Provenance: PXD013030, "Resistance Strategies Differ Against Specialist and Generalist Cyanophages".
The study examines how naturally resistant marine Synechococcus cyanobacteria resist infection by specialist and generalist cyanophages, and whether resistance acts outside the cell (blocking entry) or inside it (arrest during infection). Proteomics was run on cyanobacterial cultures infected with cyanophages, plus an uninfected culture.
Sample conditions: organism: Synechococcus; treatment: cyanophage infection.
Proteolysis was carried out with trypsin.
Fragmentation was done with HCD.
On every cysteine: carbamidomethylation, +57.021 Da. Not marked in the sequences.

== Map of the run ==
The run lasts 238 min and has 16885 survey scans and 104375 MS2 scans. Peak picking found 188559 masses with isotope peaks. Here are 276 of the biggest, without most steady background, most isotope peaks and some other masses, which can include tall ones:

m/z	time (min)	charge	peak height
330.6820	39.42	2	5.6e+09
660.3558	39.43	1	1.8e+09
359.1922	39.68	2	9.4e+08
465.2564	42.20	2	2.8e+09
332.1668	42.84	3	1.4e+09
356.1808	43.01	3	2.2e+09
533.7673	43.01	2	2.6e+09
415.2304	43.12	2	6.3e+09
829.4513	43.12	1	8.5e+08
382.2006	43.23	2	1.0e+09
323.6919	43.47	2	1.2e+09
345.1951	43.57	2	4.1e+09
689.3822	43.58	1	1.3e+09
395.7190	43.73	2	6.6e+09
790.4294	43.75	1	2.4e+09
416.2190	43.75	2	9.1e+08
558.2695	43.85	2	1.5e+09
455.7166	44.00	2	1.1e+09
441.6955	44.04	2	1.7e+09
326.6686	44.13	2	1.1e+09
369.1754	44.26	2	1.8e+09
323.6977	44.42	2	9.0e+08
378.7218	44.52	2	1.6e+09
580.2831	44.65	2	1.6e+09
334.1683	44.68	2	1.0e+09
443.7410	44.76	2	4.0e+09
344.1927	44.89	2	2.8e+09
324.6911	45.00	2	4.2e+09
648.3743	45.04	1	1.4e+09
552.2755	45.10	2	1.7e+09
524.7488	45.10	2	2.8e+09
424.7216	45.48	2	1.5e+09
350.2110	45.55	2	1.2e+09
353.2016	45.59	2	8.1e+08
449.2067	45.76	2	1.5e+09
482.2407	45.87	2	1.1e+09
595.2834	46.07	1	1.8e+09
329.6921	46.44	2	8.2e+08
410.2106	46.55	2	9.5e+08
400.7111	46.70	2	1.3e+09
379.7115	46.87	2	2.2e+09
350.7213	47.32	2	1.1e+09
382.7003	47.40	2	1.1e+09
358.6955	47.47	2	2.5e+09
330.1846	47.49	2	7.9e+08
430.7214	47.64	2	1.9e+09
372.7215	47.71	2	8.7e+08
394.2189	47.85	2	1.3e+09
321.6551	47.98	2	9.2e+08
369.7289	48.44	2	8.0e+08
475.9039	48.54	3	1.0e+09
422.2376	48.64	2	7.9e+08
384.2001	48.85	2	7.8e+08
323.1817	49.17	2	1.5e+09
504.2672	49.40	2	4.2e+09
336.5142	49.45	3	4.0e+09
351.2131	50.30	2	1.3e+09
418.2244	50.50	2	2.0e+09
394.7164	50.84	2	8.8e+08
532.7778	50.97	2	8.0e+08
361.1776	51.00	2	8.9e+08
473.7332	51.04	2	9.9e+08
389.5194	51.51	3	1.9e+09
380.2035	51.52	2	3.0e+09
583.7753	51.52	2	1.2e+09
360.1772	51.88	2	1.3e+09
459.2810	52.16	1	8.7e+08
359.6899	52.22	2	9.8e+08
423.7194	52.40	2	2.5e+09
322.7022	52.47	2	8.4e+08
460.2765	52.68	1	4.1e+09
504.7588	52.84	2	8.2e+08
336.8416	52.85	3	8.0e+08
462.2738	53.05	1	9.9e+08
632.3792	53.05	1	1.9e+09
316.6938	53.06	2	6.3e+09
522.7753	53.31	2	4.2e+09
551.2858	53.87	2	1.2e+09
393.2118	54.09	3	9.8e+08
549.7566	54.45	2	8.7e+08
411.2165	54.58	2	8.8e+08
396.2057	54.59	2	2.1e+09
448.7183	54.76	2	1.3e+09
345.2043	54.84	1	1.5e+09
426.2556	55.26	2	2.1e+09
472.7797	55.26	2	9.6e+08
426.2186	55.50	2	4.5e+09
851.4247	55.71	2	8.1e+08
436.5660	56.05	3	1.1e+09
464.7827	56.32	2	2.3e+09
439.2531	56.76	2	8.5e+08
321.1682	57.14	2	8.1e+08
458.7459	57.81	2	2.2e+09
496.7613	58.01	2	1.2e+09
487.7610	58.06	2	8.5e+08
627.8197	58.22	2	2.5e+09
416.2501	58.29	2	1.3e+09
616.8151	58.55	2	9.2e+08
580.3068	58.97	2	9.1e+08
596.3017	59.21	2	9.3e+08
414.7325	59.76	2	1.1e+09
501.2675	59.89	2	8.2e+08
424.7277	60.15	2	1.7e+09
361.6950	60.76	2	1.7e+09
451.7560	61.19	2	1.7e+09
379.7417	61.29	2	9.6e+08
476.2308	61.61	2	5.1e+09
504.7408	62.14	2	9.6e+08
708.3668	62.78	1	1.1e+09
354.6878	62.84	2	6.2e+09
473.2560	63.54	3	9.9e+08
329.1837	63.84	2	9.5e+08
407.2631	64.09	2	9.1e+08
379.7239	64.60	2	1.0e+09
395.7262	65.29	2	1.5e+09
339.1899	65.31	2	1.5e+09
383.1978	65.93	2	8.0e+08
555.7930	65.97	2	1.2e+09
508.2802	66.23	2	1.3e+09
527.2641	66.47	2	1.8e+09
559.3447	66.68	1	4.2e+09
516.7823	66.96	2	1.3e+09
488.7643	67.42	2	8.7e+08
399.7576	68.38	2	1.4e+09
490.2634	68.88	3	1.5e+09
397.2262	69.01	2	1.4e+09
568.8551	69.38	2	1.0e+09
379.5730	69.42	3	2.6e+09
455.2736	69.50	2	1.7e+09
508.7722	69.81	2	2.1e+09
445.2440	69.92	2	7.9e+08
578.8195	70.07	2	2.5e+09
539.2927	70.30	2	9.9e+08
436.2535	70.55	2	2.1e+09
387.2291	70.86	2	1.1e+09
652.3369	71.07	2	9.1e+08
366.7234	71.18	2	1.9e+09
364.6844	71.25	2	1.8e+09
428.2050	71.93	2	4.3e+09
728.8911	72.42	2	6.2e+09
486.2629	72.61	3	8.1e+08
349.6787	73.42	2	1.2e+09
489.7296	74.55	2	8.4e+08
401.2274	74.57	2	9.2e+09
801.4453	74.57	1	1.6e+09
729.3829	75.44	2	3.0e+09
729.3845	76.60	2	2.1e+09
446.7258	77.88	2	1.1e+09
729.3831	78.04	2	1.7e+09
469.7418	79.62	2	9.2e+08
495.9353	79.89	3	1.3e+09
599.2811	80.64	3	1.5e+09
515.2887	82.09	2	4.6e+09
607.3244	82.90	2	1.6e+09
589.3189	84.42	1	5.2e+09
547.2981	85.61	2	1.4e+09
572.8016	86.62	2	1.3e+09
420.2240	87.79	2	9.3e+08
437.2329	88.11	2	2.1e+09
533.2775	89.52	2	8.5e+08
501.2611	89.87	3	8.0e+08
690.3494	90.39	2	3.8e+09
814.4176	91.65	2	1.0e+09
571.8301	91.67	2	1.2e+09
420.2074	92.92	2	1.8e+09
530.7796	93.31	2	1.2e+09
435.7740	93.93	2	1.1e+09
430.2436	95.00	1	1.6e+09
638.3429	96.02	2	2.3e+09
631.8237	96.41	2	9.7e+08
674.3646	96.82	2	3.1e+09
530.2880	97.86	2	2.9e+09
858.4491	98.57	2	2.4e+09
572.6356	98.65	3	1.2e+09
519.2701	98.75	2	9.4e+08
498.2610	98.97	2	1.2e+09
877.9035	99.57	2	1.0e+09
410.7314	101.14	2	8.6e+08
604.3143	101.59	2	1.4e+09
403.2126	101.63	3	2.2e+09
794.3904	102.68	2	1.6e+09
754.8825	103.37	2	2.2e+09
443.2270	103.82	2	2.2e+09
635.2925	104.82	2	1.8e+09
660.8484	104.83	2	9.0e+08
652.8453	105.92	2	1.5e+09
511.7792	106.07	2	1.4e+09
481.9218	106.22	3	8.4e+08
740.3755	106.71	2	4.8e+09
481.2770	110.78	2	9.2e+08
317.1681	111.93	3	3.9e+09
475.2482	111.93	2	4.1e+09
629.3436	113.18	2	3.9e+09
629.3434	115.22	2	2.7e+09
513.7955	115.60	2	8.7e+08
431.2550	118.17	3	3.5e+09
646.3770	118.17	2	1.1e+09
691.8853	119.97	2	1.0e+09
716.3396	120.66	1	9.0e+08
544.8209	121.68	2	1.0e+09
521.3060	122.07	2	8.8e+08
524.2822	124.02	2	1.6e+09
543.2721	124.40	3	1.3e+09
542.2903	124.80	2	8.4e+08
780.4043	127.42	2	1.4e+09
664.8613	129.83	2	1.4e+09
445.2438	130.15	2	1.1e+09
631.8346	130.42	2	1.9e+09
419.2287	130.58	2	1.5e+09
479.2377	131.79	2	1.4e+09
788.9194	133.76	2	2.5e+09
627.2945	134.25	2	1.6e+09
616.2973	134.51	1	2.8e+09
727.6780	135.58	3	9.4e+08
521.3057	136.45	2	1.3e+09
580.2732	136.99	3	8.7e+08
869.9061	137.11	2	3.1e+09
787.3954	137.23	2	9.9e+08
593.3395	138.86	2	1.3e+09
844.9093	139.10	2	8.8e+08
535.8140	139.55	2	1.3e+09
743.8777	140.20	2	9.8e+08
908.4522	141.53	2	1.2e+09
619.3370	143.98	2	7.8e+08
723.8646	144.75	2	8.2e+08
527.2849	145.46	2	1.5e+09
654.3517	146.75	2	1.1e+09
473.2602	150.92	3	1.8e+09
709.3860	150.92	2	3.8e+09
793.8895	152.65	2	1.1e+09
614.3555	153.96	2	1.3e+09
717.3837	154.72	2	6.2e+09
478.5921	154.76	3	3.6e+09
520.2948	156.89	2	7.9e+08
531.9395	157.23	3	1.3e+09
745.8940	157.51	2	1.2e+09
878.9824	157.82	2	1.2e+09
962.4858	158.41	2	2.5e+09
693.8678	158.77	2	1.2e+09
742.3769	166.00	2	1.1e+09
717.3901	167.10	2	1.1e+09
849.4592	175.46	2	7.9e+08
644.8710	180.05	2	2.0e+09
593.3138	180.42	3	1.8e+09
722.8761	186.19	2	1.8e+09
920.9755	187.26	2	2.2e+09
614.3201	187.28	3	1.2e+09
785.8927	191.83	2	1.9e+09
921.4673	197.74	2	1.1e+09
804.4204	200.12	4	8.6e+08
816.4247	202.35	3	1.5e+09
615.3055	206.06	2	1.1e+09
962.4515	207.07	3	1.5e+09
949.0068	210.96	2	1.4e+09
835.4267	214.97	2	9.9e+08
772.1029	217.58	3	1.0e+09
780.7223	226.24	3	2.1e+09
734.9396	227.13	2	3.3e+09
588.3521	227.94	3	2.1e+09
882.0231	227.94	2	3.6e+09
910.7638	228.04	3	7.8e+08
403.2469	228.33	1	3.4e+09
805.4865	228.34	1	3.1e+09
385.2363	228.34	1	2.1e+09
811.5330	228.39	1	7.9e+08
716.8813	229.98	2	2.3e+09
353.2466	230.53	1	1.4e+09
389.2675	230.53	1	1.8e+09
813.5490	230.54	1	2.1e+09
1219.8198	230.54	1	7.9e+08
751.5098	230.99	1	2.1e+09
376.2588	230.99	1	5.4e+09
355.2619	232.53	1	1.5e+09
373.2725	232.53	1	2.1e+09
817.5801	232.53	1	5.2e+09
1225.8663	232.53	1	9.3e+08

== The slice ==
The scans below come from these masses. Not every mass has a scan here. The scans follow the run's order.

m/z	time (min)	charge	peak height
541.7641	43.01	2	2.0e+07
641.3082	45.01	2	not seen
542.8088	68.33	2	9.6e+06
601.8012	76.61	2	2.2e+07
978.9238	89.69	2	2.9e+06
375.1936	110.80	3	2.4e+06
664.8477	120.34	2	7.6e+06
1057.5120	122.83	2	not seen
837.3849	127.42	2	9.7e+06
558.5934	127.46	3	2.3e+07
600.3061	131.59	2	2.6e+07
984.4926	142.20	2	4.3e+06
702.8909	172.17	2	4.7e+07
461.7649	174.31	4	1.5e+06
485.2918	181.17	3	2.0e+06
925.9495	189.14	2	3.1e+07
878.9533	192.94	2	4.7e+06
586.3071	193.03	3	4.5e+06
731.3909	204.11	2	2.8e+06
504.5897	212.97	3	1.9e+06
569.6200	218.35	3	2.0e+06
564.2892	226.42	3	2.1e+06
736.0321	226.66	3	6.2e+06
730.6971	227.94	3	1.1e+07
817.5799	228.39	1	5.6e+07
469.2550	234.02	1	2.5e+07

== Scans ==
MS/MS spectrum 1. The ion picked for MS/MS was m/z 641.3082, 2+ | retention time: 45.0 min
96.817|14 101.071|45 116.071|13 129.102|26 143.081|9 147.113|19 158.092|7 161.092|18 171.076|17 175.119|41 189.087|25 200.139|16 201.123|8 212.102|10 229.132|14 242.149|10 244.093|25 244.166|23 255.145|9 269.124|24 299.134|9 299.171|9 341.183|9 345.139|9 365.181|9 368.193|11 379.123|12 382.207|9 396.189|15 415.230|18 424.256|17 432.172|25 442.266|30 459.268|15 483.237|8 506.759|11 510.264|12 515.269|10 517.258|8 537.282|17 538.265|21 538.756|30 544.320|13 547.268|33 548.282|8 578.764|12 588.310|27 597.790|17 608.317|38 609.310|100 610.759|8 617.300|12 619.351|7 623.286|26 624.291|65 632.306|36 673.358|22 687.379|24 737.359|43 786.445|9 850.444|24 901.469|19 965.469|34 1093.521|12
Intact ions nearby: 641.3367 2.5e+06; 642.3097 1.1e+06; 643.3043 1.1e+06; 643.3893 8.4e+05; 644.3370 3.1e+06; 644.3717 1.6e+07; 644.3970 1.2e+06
Peptide matches:
  STQDLEASM[Oxidation]RK, probability 0.99
Matched peaks: 147.113 is y1, 537.282 is y4, 608.317 is y5, 737.359 is y6, 850.444 is y7, 965.469 is y8, 483.237 is y8 2+, 1093.521 is y9, 547.268 is y9 2+, 597.790 is y10 2+, 189.087 is b2, 432.172 is b4, 129.102 is y1-H2O, 544.320 is y5-CH4SO, 673.358 is y6-CH4SO, 786.445 is y7-CH4SO, 901.469 is y8-CH4SO, 515.269 is y9-CH4SO 2+, 538.265 is y9-H2O 2+, 538.756 is y9-NH3 2+, 171.076 is b2-H2O, 299.134 is b3-H2O, 161.092 is a2, 609.310 is prec-CH4SO 2+, 632.306 is prec-H2O 2+, 345.139 is internal TQD, 101.071 is immonium Q

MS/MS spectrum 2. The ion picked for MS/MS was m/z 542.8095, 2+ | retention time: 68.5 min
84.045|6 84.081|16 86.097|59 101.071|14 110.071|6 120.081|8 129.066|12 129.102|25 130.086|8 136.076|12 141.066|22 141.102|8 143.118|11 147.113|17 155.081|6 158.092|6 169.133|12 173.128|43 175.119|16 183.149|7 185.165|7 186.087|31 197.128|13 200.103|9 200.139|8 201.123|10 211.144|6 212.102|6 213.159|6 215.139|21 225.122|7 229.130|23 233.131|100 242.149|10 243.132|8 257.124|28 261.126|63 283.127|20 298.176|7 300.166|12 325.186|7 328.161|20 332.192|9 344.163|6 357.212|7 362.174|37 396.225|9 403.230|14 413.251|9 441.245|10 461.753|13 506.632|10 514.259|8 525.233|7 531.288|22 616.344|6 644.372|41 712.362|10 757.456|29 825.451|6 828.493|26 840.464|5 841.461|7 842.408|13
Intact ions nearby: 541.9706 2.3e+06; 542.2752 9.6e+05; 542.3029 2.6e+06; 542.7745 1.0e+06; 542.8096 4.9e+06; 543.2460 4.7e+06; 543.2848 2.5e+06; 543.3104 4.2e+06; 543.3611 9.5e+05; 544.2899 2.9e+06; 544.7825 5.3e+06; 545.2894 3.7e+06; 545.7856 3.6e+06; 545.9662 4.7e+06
Peptide matches:
  AGGAALIQANAK, probability 0.99
Matched peaks: 147.113 is y1, 332.192 is y3, 403.230 is y4, 531.288 is y5, 644.372 is y6, 757.456 is y7, 828.493 is y8, 129.066 is b2, 186.087 is b3, 257.124 is b4, 328.161 is b5, 441.245 is b6, 129.102 is y1-H2O, 130.086 is y1-NH3, 200.139 is y2-H2O, 201.123 is y2-NH3, 514.259 is y5-NH3, 101.071 is a2, 158.092 is a3, 229.130 is a4, 300.166 is a5, 413.251 is a6, 200.103 is internal GAA, 84.045 is immonium Q-NH3, 84.081 is immonium K-NH3, 86.097 is immonium L/I

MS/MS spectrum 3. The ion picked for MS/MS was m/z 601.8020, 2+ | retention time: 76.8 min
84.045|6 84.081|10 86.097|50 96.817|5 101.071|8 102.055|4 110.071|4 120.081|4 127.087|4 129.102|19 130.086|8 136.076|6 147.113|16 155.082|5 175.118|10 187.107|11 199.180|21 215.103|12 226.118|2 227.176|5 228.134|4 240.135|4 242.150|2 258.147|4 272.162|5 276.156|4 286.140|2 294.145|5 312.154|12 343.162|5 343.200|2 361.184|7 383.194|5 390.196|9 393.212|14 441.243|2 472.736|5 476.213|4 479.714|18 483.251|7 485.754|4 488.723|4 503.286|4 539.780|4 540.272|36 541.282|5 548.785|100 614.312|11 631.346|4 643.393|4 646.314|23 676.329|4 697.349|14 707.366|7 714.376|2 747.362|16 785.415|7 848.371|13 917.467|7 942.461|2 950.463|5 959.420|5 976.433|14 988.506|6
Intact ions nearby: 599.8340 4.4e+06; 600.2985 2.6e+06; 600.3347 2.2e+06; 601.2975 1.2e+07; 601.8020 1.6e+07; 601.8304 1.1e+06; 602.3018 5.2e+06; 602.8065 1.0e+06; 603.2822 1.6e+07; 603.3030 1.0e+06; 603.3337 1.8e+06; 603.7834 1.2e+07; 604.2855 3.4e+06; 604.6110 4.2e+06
Peptide matches:
  LIQGDSLDGER, probability 0.99
Matched peaks: 175.118 is y1, 361.184 is y3, 476.213 is y4, 676.329 is y6, 848.371 is y8, 976.433 is y9, 488.723 is y9 2+, 227.176 is b2, 614.312 is b6, 286.140 is y5-H2O 2+, 959.420 is y9-NH3, 479.714 is y9-H2O 2+, 199.180 is a2, 84.045 is immonium E-H2O, 86.097 is immonium L/I, 101.071 is immonium Q, 102.055 is immonium E

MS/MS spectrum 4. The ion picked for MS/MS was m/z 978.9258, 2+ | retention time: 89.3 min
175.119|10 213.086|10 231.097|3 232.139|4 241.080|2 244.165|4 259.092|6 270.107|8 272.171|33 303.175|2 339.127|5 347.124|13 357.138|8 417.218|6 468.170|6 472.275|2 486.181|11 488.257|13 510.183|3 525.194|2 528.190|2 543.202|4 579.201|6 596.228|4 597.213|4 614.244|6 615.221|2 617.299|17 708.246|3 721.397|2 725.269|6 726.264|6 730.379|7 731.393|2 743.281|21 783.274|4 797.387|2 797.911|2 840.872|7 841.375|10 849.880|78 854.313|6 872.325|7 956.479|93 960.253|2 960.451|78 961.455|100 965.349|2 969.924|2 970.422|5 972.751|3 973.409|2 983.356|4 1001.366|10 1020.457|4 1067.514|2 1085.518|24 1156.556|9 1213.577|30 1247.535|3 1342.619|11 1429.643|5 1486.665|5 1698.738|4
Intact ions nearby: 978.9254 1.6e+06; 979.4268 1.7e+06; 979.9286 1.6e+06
Peptide matches:
  EEPDGSEGAEPEIEANAGR, probability 0.99
Matched peaks: 175.119 is y1, 232.139 is y2, 303.175 is y3, 417.218 is y4, 488.257 is y5, 617.299 is y6, 730.379 is y7, 956.479 is y9, 1085.518 is y10, 1156.556 is y11, 1213.577 is y12, 1342.619 is y13, 1429.643 is y14, 1486.665 is y15, 1698.738 is y17, 849.880 is y17 2+, 259.092 is b2, 528.190 is b5, 615.221 is b6, 872.325 is b9, 1001.366 is b10, 1067.514 is y10-H2O, 840.872 is y17-H2O 2+, 841.375 is y17-NH3 2+, 241.080 is b2-H2O, 510.183 is b5-H2O, 597.213 is b6-H2O, 726.264 is b7-H2O, 783.274 is b8-H2O, 854.313 is b9-H2O, 983.356 is b10-H2O, 231.097 is a2, 969.924 is prec-H2O 2+, 970.422 is prec-NH3 2+, 213.086 is internal PD, 270.107 is internal PDG, 357.138 is internal PDGS, 486.181 is internal PDGSE, 543.202 is internal PDGSEG

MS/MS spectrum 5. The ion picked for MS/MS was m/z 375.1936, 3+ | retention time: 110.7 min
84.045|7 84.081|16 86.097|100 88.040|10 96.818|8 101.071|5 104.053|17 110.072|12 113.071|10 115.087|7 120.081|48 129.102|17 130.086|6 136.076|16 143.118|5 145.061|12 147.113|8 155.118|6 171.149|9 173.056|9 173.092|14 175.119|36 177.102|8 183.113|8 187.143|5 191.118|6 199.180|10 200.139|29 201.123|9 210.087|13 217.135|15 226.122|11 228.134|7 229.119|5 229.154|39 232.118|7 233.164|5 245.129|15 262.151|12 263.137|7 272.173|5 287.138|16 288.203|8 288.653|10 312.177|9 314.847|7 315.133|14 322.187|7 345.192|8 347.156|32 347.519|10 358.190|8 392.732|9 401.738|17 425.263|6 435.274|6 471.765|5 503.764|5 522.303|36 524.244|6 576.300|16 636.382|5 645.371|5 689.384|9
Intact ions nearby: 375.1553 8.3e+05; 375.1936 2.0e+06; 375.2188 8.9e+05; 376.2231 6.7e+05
Peptide matches: unidentified

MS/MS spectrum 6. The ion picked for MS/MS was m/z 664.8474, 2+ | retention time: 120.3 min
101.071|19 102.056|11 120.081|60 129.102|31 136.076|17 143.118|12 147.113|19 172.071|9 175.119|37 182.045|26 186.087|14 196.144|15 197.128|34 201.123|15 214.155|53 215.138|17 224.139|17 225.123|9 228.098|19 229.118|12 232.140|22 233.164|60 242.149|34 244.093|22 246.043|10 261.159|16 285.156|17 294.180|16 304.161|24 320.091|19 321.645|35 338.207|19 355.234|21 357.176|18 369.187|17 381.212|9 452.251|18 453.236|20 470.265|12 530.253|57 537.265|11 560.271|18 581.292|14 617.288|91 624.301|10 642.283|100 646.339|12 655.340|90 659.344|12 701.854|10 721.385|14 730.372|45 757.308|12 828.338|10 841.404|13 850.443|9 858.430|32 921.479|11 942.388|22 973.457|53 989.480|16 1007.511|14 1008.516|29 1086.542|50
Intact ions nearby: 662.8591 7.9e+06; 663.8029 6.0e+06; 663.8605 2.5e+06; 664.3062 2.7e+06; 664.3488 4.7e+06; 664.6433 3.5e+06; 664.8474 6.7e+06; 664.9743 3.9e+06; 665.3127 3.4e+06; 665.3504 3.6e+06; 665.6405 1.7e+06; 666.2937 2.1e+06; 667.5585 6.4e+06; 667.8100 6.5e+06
Peptide matches:
  QLLDQLSPEER with an M+1 precursor, probability 0.99
Matched peaks: 175.119 is y1, 304.161 is y2, 530.253 is y4, 617.288 is y5, 730.372 is y6, 858.430 is y7, 973.457 is y8, 1086.542 is y9, 242.149 is b2, 355.234 is b3, 470.265 is b4, 357.176 is y6-NH3 2+, 841.404 is y7-NH3, 224.139 is b2-H2O, 225.123 is b2-NH3, 338.207 is b3-NH3, 452.251 is b4-H2O, 453.236 is b4-NH3, 581.292 is b5-NH3, 1007.511 is b9-NH3, 101.071 is a1, 214.155 is a2, 655.340 is prec-H2O 2+, 201.123 is internal LS, 229.118 is internal LD, 244.093 is internal DQ, 102.056 is immonium E, 1008.516 is b9-NH3 isotope

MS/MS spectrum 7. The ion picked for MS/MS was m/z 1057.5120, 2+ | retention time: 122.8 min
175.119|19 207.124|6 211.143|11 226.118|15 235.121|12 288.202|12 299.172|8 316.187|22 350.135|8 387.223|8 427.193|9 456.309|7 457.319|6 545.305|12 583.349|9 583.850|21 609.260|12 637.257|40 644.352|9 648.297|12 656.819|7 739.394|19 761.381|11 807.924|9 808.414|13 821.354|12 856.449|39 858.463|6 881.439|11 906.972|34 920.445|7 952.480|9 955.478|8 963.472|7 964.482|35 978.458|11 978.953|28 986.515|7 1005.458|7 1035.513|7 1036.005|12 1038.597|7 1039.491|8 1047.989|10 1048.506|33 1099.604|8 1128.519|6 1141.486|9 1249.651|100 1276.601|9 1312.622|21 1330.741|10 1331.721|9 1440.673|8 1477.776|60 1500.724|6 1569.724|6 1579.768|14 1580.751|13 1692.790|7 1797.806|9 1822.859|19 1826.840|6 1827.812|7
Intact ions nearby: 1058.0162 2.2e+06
Peptide matches:
  ADDTPHPSGHIQALEQEIR, probability 0.99
Matched peaks: 175.119 is y1, 288.202 is y2, 545.305 is y4, 858.463 is y7, 986.515 is y8, 1099.604 is y9, 1477.776 is y13, 739.394 is y13 2+, 807.924 is y14 2+, 856.449 is y15 2+, 906.972 is y16 2+, 964.482 is y17 2+, 637.257 is b6, 821.354 is b8, 1128.519 is b11, 1440.673 is b14, 1569.724 is b15, 1826.840 is b17, 955.478 is y17-H2O 2+, 609.260 is a6, 1048.506 is prec-H2O 2+, 207.124 is internal PH-CO, 235.121 is internal PH

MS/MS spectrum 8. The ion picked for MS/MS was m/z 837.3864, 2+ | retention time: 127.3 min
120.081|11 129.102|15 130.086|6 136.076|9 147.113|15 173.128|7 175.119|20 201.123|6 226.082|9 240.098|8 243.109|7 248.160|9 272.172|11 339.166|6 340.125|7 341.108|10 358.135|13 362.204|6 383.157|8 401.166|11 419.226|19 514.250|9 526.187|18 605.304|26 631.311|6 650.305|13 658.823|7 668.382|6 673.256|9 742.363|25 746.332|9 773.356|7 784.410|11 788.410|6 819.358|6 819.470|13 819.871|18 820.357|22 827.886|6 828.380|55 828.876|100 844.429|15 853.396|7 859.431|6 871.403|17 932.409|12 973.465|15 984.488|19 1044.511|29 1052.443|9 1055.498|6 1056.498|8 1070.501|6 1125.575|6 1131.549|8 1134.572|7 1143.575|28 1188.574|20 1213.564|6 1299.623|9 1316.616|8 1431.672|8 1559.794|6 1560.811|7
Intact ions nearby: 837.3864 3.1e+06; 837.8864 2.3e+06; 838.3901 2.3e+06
Peptide matches:
  QNDQGFLEHWGNTK, probability 0.99
Matched peaks: 147.113 is y1, 248.160 is y2, 362.204 is y3, 419.226 is y4, 605.304 is y5, 742.363 is y6, 871.403 is y7, 984.488 is y8, 1131.549 is y9, 1188.574 is y10, 658.823 is y11 2+, 1431.672 is y12, 773.356 is y13 2+, 243.109 is b2, 358.135 is b3, 932.409 is b8, 129.102 is y1-H2O, 130.086 is y1-NH3, 853.396 is y7-H2O, 1299.623 is y11-NH3, 650.305 is y11-NH3 2+, 226.082 is b2-NH3, 340.125 is b3-H2O, 341.108 is b3-NH3, 526.187 is b5-NH3, 673.256 is b6-NH3, 1052.443 is b9-NH3, 828.380 is prec-H2O 2+, 828.876 is prec-NH3 2+, 120.081 is immonium F

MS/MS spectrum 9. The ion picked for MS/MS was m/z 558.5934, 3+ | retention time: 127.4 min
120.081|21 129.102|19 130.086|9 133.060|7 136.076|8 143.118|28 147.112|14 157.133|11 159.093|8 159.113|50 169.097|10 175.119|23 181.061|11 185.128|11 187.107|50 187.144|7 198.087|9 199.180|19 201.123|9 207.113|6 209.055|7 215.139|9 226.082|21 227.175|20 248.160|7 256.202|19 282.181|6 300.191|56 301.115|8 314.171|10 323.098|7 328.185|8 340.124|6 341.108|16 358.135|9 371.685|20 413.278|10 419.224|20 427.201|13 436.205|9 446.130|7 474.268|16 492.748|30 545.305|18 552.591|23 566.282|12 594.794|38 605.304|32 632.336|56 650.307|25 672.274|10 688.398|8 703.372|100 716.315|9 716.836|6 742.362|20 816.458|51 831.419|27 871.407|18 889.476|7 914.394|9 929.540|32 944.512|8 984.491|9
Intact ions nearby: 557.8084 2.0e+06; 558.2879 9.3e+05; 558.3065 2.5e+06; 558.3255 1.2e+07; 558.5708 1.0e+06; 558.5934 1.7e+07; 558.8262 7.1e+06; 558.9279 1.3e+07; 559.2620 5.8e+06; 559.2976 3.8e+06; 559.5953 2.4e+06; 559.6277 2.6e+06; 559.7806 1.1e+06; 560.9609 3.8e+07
Same neutral mass as scan 8, at another charge and at about the same time. Shared peaks include scan 8's b3, y1, y2, y4, y5, y6, y7 and y8.
Peptide matches:
  QNDQGFLEHWGNTK, probability 0.99
Matched peaks: 147.112 is y1, 248.160 is y2, 419.224 is y4, 605.304 is y5, 742.362 is y6, 371.685 is y6 2+, 871.407 is y7, 436.205 is y7 2+, 984.491 is y8, 492.748 is y8 2+, 566.282 is y9 2+, 594.794 is y10 2+, 358.135 is b3, 129.102 is y1-H2O, 130.086 is y1-NH3, 427.201 is y7-H2O 2+, 650.307 is y11-NH3 2+, 226.082 is b2-NH3, 340.124 is b3-H2O, 341.108 is b3-NH3, 672.274 is b6-H2O, 914.394 is b8-H2O, 552.591 is prec-H2O 3+, 301.115 is internal DQG, 120.081 is immonium F, 159.093 is immonium W
Further peaks fit a co-eluting peptide: SVLLASAALDR, charge 2, m/z 558.32; its peaks: 175.119 is y1, 187.107 is b2, 300.191 is b3, 413.278 is b4, 474.268 is y4, 545.305 is y5, 632.336 is y6, 703.372 is y7, 816.458 is y8, 929.540 is y9

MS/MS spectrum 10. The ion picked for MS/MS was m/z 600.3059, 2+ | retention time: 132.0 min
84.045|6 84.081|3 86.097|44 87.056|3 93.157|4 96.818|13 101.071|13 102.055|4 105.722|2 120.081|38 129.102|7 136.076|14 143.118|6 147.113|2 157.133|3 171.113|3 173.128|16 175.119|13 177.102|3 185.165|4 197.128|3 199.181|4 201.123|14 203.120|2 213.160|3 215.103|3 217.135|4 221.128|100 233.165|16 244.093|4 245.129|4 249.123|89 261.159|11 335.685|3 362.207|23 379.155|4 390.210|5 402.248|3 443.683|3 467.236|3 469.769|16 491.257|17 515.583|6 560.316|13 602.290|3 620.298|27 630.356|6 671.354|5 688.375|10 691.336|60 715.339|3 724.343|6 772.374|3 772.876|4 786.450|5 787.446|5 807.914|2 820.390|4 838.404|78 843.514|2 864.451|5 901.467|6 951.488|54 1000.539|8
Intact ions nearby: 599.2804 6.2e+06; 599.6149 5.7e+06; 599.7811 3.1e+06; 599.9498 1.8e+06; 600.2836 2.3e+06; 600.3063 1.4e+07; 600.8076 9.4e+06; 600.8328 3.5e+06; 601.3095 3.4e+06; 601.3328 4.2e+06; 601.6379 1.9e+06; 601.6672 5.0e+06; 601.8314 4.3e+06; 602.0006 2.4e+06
Peptide matches:
  TFLFAETTNR, probability 0.99
Matched peaks: 175.119 is y1, 390.210 is y3, 491.257 is y4, 620.298 is y5, 691.336 is y6, 838.404 is y7, 951.488 is y8, 249.123 is b2, 362.207 is b3, 602.290 is y5-H2O, 820.390 is y7-H2O, 221.128 is a2, 233.165 is internal FL-CO, 261.159 is internal FL, 84.045 is immonium E-H2O, 86.097 is immonium L/I, 87.056 is immonium N, 102.055 is immonium E, 120.081 is immonium F

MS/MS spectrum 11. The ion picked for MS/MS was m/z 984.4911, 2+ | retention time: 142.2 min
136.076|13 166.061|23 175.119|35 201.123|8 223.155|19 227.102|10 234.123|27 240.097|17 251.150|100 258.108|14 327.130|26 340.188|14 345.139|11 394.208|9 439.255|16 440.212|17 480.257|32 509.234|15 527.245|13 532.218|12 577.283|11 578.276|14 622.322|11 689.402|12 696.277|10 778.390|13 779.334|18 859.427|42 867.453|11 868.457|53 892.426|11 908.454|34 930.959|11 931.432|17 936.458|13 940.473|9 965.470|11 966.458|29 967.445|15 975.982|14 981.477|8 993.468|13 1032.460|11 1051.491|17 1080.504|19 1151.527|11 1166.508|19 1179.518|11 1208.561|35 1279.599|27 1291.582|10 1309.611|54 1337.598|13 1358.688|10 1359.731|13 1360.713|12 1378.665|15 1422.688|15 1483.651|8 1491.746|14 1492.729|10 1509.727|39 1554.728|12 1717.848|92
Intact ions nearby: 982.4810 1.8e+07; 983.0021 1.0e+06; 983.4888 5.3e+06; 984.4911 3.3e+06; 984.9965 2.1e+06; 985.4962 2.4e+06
Peptide matches:
  LHPELVIDDASSLSDTQK, probability 0.90
Matched peaks: 578.276 is y5, 778.390 is y7, 936.458 is y9, 1051.491 is y10, 1166.508 is y11, 1279.599 is y12, 1378.665 is y13, 1491.746 is y14, 1717.848 is y16, 859.427 is y16 2+, 251.150 is b2, 689.402 is b6, 223.155 is a2, 975.982 is prec-NH3 2+, 327.130 is internal DTQ-H2O, 340.188 is internal PEL, 345.139 is internal DTQ, 439.255 is internal PELV

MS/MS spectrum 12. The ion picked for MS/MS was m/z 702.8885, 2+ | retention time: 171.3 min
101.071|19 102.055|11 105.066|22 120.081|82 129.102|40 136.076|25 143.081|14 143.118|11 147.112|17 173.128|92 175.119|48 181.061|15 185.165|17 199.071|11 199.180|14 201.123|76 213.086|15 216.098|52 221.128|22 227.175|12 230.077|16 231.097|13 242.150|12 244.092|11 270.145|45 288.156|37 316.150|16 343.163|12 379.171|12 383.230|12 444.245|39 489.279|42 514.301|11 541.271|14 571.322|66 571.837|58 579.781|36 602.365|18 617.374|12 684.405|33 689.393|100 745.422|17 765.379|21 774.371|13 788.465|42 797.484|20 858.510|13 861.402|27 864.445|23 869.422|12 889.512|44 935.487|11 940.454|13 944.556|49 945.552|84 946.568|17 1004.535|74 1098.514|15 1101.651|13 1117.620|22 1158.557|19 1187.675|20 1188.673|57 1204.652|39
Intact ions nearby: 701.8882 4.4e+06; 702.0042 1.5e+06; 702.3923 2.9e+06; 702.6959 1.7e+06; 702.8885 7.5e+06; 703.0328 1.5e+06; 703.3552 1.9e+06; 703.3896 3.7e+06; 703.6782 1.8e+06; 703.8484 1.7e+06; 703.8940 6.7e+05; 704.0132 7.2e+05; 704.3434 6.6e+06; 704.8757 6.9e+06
Peptide matches:
  SLSLDTVSISLGGR, probability 0.99
Matched peaks: 175.119 is y1, 489.279 is y5, 602.365 is y6, 689.393 is y7, 788.465 is y8, 889.512 is y9, 1004.535 is y10, 1117.620 is y11, 1204.652 is y12, 201.123 is b2, 288.156 is b3, 270.145 is b3-H2O, 383.230 is b4-H2O, 173.128 is a2, 316.150 is internal SLD
Further peaks fit a co-eluting peptide: SQSGVFLIGPLER, charge 2, m/z 701.89; its peaks: 216.098 is b2, 514.301 is y4, 571.322 is y5, 684.405 is y6, 797.484 is y7, 944.556 is y8, 1187.675 is y11

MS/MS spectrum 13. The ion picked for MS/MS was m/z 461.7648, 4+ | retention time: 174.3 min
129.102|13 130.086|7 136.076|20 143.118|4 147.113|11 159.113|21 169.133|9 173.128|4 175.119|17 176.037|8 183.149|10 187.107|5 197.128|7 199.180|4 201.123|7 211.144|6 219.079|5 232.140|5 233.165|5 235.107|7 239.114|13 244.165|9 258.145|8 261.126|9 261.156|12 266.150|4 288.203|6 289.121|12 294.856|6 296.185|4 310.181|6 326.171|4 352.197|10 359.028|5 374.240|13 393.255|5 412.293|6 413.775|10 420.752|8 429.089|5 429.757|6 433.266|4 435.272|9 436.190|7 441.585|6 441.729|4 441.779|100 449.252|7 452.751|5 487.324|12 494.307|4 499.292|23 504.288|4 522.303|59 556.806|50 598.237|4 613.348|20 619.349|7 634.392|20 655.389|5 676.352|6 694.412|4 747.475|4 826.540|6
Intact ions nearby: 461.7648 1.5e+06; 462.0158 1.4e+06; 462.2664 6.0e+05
Peptide matches:
  THLLGPLDDPIEVLRR, probability 0.99
Matched peaks: 175.119 is y1, 393.255 is y6 2+, 441.779 is y7 2+, 294.856 is y7 3+, 499.292 is y8 2+, 556.806 is y9 2+, 613.348 is y10 2+, 441.585 is y11 3+, 239.114 is b2, 352.197 is b3, 522.303 is b5, 310.181 is b6 2+, 655.389 is y5-NH3, 433.266 is y7-NH3 2+, 504.288 is b5-H2O, 494.307 is a5, 183.149 is internal PL-CO, 211.144 is internal PL, 326.171 is internal PLD

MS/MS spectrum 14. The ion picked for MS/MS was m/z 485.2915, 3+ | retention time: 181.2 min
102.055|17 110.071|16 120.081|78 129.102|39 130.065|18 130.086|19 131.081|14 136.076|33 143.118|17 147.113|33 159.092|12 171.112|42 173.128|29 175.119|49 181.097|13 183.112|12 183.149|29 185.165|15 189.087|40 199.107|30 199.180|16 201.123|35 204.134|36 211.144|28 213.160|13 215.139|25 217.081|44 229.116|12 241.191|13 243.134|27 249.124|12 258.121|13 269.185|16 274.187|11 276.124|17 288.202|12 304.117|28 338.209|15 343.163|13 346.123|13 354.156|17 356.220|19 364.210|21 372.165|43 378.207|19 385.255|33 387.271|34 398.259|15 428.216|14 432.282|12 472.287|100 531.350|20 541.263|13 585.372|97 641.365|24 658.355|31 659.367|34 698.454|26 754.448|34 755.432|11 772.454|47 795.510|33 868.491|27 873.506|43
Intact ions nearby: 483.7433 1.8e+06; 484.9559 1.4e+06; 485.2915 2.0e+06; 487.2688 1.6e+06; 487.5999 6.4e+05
Peptide matches:
  TKEWLPLISPLR with an M+1 precursor, probability 0.99
Matched peaks: 175.119 is y1, 288.202 is y2, 385.255 is y3, 472.287 is y4, 585.372 is y5, 698.454 is y6, 795.510 is y7, 398.259 is y7 2+, 658.355 is b5, 378.207 is b6 2+, 868.491 is b7, 102.055 is immonium E, 159.092 is immonium W

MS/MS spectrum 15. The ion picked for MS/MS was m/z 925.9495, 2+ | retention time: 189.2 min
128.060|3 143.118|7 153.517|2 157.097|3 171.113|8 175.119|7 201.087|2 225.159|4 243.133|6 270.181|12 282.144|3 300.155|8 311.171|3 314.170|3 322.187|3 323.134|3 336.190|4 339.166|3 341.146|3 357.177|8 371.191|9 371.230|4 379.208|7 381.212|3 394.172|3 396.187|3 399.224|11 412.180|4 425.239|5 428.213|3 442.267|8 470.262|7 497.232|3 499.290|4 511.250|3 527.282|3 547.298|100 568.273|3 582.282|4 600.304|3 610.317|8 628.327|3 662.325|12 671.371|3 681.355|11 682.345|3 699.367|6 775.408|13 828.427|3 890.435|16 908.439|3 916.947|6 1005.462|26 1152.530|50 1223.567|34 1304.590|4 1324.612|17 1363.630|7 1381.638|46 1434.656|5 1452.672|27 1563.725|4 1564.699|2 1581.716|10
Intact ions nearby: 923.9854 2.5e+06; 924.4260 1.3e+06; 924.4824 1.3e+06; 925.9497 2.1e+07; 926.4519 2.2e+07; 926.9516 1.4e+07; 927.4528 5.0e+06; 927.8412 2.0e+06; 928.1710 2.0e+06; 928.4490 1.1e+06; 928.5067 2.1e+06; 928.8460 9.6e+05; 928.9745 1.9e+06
Peptide matches:
  VGIEAGTAFDDLDPAGFR, probability 0.99
Matched peaks: 175.119 is y1, 322.187 is y2, 379.208 is y3, 547.298 is y5, 662.325 is y6, 775.408 is y7, 890.435 is y8, 1005.462 is y9, 1152.530 is y10, 1223.567 is y11, 1324.612 is y12, 1381.638 is y13, 1452.672 is y14, 1581.716 is y15, 157.097 is b2, 270.181 is b3, 399.224 is b4, 470.262 is b5, 527.282 is b6, 628.327 is b7, 699.367 is b8, 1304.590 is b13, 1363.630 is y13-H2O, 1434.656 is y14-H2O, 1564.699 is y15-NH3, 381.212 is b4-H2O, 610.317 is b7-H2O, 681.355 is b8-H2O, 828.427 is b9-H2O, 371.230 is a4, 442.267 is a5, 499.290 is a6, 671.371 is a8, 916.947 is prec-H2O 2+, 143.118 is internal GI-CO, 171.113 is internal GI, 201.087 is internal EA, 243.133 is internal IE, 282.144 is internal GIE-H2O, 300.155 is internal GIE, 314.170 is internal IEA, 341.146 is internal DPAG, 371.191 is internal GIEA

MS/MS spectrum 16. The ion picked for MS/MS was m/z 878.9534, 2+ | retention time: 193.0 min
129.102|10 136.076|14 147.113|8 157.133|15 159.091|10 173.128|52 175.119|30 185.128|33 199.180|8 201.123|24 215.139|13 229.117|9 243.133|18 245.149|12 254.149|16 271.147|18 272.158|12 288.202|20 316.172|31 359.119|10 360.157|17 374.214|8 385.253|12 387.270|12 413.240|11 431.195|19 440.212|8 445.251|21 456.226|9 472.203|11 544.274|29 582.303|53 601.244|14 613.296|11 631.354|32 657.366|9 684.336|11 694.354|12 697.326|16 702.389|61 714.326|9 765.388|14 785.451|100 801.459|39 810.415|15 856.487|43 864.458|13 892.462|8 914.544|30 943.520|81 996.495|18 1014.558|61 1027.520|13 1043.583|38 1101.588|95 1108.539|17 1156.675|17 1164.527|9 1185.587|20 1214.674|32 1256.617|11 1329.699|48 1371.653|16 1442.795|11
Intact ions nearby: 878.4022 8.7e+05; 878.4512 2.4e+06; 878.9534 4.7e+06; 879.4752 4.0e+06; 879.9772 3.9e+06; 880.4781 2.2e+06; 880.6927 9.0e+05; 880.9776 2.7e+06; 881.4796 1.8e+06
Peptide matches:
  IENDELELVASVAAQR, probability 0.99
Matched peaks: 175.119 is y1, 374.214 is y3, 445.251 is y4, 631.354 is y6, 702.389 is y7, 801.459 is y8, 914.544 is y9, 1043.583 is y10, 1156.675 is y11, 243.133 is b2, 472.203 is b4, 601.244 is b5, 714.326 is b6, 1108.539 is b10-H2O, 215.139 is a2, 359.119 is internal END, 413.240 is internal ELVA

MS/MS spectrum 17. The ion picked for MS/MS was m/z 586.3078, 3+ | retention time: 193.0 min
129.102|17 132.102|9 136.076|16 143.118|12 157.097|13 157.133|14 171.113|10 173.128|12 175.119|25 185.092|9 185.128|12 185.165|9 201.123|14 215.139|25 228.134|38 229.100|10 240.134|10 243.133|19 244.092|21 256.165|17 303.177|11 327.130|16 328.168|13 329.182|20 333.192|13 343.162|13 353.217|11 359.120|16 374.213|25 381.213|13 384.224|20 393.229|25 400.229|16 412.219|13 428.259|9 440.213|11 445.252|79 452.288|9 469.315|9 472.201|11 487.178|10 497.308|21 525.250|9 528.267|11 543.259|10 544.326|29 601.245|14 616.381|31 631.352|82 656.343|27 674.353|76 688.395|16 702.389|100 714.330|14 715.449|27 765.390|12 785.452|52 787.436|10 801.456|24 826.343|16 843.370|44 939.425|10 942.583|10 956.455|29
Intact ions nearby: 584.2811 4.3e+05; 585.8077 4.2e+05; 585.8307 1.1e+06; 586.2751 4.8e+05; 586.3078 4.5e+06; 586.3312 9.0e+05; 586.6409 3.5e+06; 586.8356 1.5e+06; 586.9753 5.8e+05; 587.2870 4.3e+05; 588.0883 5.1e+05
Same neutral mass as scan 16, in a different charge state and at about the same time. Recurring here: that scan's b5, b6, y1, y3, y4, y6, y7 and y8.
Peptide matches:
  IENDELELVASVAAQR, probability 0.99
Matched peaks: 175.119 is y1, 303.177 is y2, 374.213 is y3, 445.252 is y4, 631.352 is y6, 702.389 is y7, 801.456 is y8, 243.133 is b2, 472.201 is b4, 601.245 is b5, 714.330 is b6, 843.370 is b7, 956.455 is b8, 826.343 is b7-NH3, 939.425 is b8-NH3, 215.139 is a2, 329.182 is a3, 143.118 is internal VA-CO, 171.113 is internal VA, 244.092 is internal EN, 359.120 is internal END

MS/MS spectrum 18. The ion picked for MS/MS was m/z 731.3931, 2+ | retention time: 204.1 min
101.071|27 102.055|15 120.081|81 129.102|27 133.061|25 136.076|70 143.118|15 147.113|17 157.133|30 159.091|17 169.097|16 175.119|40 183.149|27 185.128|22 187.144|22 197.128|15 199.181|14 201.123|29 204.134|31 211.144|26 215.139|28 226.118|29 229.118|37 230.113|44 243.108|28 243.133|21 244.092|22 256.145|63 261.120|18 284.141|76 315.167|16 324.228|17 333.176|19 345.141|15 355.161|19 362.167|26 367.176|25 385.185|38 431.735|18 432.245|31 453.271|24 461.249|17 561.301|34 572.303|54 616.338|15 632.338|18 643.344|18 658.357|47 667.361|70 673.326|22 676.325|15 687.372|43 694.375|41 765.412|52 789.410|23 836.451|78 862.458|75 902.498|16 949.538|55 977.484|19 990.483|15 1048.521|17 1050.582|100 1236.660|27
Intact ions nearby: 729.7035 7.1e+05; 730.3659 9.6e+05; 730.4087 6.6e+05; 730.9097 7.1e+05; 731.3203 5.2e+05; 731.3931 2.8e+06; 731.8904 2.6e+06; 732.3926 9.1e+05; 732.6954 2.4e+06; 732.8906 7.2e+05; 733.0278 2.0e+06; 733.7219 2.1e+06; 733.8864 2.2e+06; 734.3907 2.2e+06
Peptide matches:
  GAPWTLAAYVVEGK, probability 0.99
Matched peaks: 147.113 is y1, 204.134 is y2, 333.176 is y3, 432.245 is y4, 694.375 is y6, 765.412 is y7, 836.451 is y8, 949.538 is y9, 1050.582 is y10, 1236.660 is y11, 667.361 is y12 2+, 226.118 is b3, 129.102 is y1-H2O, 315.167 is y3-H2O, 658.357 is y12-H2O 2+, 101.071 is a2, 367.176 is internal PWT-H2O, 385.185 is internal PWT, 102.055 is immonium E, 136.076 is immonium Y, 159.091 is immonium W

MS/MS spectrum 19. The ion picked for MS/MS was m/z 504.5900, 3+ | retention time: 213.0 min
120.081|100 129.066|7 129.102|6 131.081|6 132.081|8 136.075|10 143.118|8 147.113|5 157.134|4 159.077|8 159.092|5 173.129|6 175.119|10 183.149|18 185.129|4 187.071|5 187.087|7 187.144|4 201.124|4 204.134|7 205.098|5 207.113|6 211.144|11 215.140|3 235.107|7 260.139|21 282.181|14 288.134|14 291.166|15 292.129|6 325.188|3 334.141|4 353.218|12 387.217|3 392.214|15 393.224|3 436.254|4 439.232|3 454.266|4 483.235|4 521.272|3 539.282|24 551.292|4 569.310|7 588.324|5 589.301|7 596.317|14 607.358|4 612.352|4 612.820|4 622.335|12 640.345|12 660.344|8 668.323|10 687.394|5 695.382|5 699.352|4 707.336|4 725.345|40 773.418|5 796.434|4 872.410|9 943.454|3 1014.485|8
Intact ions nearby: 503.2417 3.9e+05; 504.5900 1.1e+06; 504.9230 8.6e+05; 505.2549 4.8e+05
Peptide matches:
  TWPLAAFGEFTSGK, probability 0.99
Matched peaks: 147.113 is y1, 204.134 is y2, 291.166 is y3, 392.214 is y4, 539.282 is y5, 668.323 is y6, 725.345 is y7, 872.410 is y8, 943.454 is y9, 1014.485 is y10, 612.820 is y12 2+, 288.134 is b2, 569.310 is b5, 640.345 is b6, 129.102 is y1-H2O, 521.272 is y5-H2O, 707.336 is y7-H2O, 551.292 is b5-H2O, 622.335 is b6-H2O, 260.139 is a2, 612.352 is a6, 157.134 is internal LA-CO, 159.077 is internal GE-CO, 183.149 is internal PL-CO, 185.129 is internal LA, 187.071 is internal GE, 205.098 is internal FG, 211.144 is internal PL, 282.181 is internal PLA, 334.141 is internal FGE, 353.218 is internal PLAA, 120.081 is immonium F, 159.092 is immonium W

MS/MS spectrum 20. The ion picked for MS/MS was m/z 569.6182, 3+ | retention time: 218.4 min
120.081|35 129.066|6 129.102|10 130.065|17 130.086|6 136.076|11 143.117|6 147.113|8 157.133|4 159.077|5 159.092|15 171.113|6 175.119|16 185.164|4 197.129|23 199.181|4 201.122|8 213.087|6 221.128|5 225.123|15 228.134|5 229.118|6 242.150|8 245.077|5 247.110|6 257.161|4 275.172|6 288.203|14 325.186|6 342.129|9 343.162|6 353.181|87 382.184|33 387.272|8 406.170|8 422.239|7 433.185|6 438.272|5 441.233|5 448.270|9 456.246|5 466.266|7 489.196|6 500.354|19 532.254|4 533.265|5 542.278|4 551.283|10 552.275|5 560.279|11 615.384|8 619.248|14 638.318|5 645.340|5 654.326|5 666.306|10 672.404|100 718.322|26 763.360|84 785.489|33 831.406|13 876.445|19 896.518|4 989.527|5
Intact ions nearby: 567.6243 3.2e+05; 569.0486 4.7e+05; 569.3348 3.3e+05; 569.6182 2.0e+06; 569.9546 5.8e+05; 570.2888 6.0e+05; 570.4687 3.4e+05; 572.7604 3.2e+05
Peptide matches:
  ADWVM[Oxidation]VLLPDEFQK, probability 0.99
Matched peaks: 147.113 is y1, 275.172 is y2, 422.239 is y3, 551.283 is y4, 666.306 is y5, 763.360 is y6, 382.184 is y6 2+, 876.445 is y7, 989.527 is y8, 619.248 is b5, 718.322 is b6, 831.406 is b7, 129.102 is y1-H2O, 130.086 is y1-NH3, 257.161 is y2-H2O, 654.326 is b6-CH4SO, 159.077 is a2, 342.129 is internal PDE, 489.196 is internal PDEF, 532.254 is internal WVM[Oxidation]V, 120.081 is immonium F, 159.092 is immonium W

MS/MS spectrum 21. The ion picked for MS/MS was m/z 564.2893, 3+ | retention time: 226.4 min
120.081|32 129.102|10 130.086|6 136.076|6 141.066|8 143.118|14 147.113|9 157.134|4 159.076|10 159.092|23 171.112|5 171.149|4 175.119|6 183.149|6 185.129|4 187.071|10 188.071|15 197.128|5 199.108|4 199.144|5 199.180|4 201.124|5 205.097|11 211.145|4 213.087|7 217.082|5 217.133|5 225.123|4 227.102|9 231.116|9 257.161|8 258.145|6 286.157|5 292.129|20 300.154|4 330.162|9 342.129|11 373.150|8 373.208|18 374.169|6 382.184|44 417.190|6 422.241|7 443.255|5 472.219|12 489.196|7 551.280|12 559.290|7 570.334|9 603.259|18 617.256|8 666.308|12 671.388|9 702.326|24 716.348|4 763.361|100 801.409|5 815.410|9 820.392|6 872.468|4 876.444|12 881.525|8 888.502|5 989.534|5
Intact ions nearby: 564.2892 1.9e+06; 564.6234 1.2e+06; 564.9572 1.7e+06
Against scan 20, this peptide measures about 15.99 Da lighter. The peaks in common include scan 20's y1, y3, y4, y5, y6, y6 2+, y7 and y8. Shifted by that mass: scan 20's b5 to 603.259, b6 to 702.326, b7 to 815.410.
Peptide matches:
  ADWVMVLLPDEFQK, probability 0.99
Matched peaks: 147.113 is y1, 422.241 is y3, 551.280 is y4, 666.308 is y5, 763.361 is y6, 382.184 is y6 2+, 876.444 is y7, 989.534 is y8, 187.071 is b2, 373.150 is b3, 472.219 is b4, 603.259 is b5, 702.326 is b6, 815.410 is b7, 129.102 is y1-H2O, 130.086 is y1-NH3, 257.161 is y2-H2O, 258.145 is y2-NH3, 801.409 is y13-H2O 2+, 159.076 is a2, 183.149 is internal LP-CO, 211.145 is internal LP, 213.087 is internal PD, 231.116 is internal VM, 286.157 is internal WV, 342.129 is internal PDE, 489.196 is internal PDEF, 617.256 is internal PDEFQ, 120.081 is immonium F, 159.092 is immonium W

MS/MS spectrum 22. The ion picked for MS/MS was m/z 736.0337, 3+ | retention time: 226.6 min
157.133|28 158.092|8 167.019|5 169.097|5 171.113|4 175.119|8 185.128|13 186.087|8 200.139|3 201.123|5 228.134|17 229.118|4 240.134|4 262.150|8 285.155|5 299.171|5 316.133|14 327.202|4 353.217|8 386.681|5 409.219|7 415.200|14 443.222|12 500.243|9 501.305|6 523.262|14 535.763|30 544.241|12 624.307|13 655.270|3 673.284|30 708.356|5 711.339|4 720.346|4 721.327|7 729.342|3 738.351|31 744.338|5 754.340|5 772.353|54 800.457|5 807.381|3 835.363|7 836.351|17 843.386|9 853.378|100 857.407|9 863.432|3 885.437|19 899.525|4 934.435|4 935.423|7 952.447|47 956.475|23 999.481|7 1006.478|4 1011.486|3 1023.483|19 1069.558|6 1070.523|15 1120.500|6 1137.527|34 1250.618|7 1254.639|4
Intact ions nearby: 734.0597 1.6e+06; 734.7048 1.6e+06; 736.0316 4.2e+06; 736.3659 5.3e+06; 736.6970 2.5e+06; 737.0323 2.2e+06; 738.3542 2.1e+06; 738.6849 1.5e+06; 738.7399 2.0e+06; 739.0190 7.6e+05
Peptide matches:
  AIPAM[Oxidation]VEEVINAVDNTNFSR, probability 0.99
Matched peaks: 175.119 is y1, 262.150 is y2, 409.219 is y3, 523.262 is y4, 624.307 is y5, 738.351 is y6, 853.378 is y7, 952.447 is y8, 1023.483 is y9, 1137.527 is y10, 1250.618 is y11, 1011.486 is y18 2+, 185.128 is b2, 353.217 is b4, 857.407 is b8, 956.475 is b9, 1069.558 is b10, 1254.639 is b12, 158.092 is y1-NH3, 720.346 is y6-H2O, 721.327 is y6-NH3, 835.363 is y7-H2O, 836.351 is y7-NH3, 934.435 is y8-H2O, 935.423 is y8-NH3, 1120.500 is y10-NH3, 157.133 is a2, 169.097 is internal PA, 171.113 is internal AV, 186.087 is internal NA, 200.139 is internal IN-CO, 201.123 is internal VE-CO, 228.134 is internal IN, 229.118 is internal VE, 285.155 is internal NAV, 299.171 is internal INA, 316.133 is internal PAM[Oxidation], 327.202 is internal VIN, 415.200 is internal PAM[Oxidation]V, 544.241 is internal PAM[Oxidation]VE, 673.284 is internal PAM[Oxidation]VEE

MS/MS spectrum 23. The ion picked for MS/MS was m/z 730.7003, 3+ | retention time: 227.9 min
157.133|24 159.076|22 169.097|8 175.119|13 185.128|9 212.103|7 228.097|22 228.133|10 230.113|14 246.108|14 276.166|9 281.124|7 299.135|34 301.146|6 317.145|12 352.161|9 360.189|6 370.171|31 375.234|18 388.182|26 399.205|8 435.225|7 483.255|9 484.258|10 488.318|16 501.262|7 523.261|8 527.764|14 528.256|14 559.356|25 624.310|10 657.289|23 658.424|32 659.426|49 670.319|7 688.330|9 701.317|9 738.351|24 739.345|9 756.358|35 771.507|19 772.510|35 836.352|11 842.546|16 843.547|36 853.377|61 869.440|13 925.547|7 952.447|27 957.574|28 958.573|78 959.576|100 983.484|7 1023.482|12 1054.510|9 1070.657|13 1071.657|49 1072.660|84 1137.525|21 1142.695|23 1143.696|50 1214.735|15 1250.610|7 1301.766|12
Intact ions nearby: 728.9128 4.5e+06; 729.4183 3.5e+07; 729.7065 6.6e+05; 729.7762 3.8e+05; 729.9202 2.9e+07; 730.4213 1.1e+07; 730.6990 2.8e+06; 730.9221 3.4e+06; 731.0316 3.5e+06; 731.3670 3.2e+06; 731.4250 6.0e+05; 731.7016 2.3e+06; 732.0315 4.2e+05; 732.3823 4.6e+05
Relative to scan 22, this peptide measures about 16.00 Da lighter. Shared peaks include that scan's y4, y5, y6, y7, y8, y9, y10 and y11.
Peptide matches:
  AIPAMVEEVINAVDNTNFSR, probability 0.99
Matched peaks: 175.119 is y1, 523.261 is y4, 624.310 is y5, 738.351 is y6, 853.377 is y7, 952.447 is y8, 1023.482 is y9, 1137.525 is y10, 1250.610 is y11, 185.128 is b2, 484.258 is b5, 836.352 is y7-NH3, 157.133 is a2

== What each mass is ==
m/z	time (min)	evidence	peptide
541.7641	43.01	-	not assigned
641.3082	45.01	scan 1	STQDLEASM[Oxidation]RK
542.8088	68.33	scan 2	AGGAALIQANAK
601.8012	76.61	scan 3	LIQGDSLDGER
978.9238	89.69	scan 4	EEPDGSEGAEPEIEANAGR
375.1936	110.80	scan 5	not assigned
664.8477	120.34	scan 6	QLLDQLSPEER with an M+1 precursor
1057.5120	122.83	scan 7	ADDTPHPSGHIQALEQEIR
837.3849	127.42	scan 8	QNDQGFLEHWGNTK
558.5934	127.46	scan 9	QNDQGFLEHWGNTK
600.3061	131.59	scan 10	TFLFAETTNR
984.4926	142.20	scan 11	LHPELVIDDASSLSDTQK
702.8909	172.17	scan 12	SLSLDTVSISLGGR
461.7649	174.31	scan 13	THLLGPLDDPIEVLRR
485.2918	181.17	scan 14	TKEWLPLISPLR with an M+1 precursor
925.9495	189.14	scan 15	VGIEAGTAFDDLDPAGFR
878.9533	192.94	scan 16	IENDELELVASVAAQR
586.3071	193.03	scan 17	IENDELELVASVAAQR
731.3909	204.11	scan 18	GAPWTLAAYVVEGK
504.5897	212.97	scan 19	TWPLAAFGEFTSGK
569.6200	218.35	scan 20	ADWVM[Oxidation]VLLPDEFQK
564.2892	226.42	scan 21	ADWVMVLLPDEFQK
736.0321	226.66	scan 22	AIPAM[Oxidation]VEEVINAVDNTNFSR
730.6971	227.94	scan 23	AIPAMVEEVINAVDNTNFSR
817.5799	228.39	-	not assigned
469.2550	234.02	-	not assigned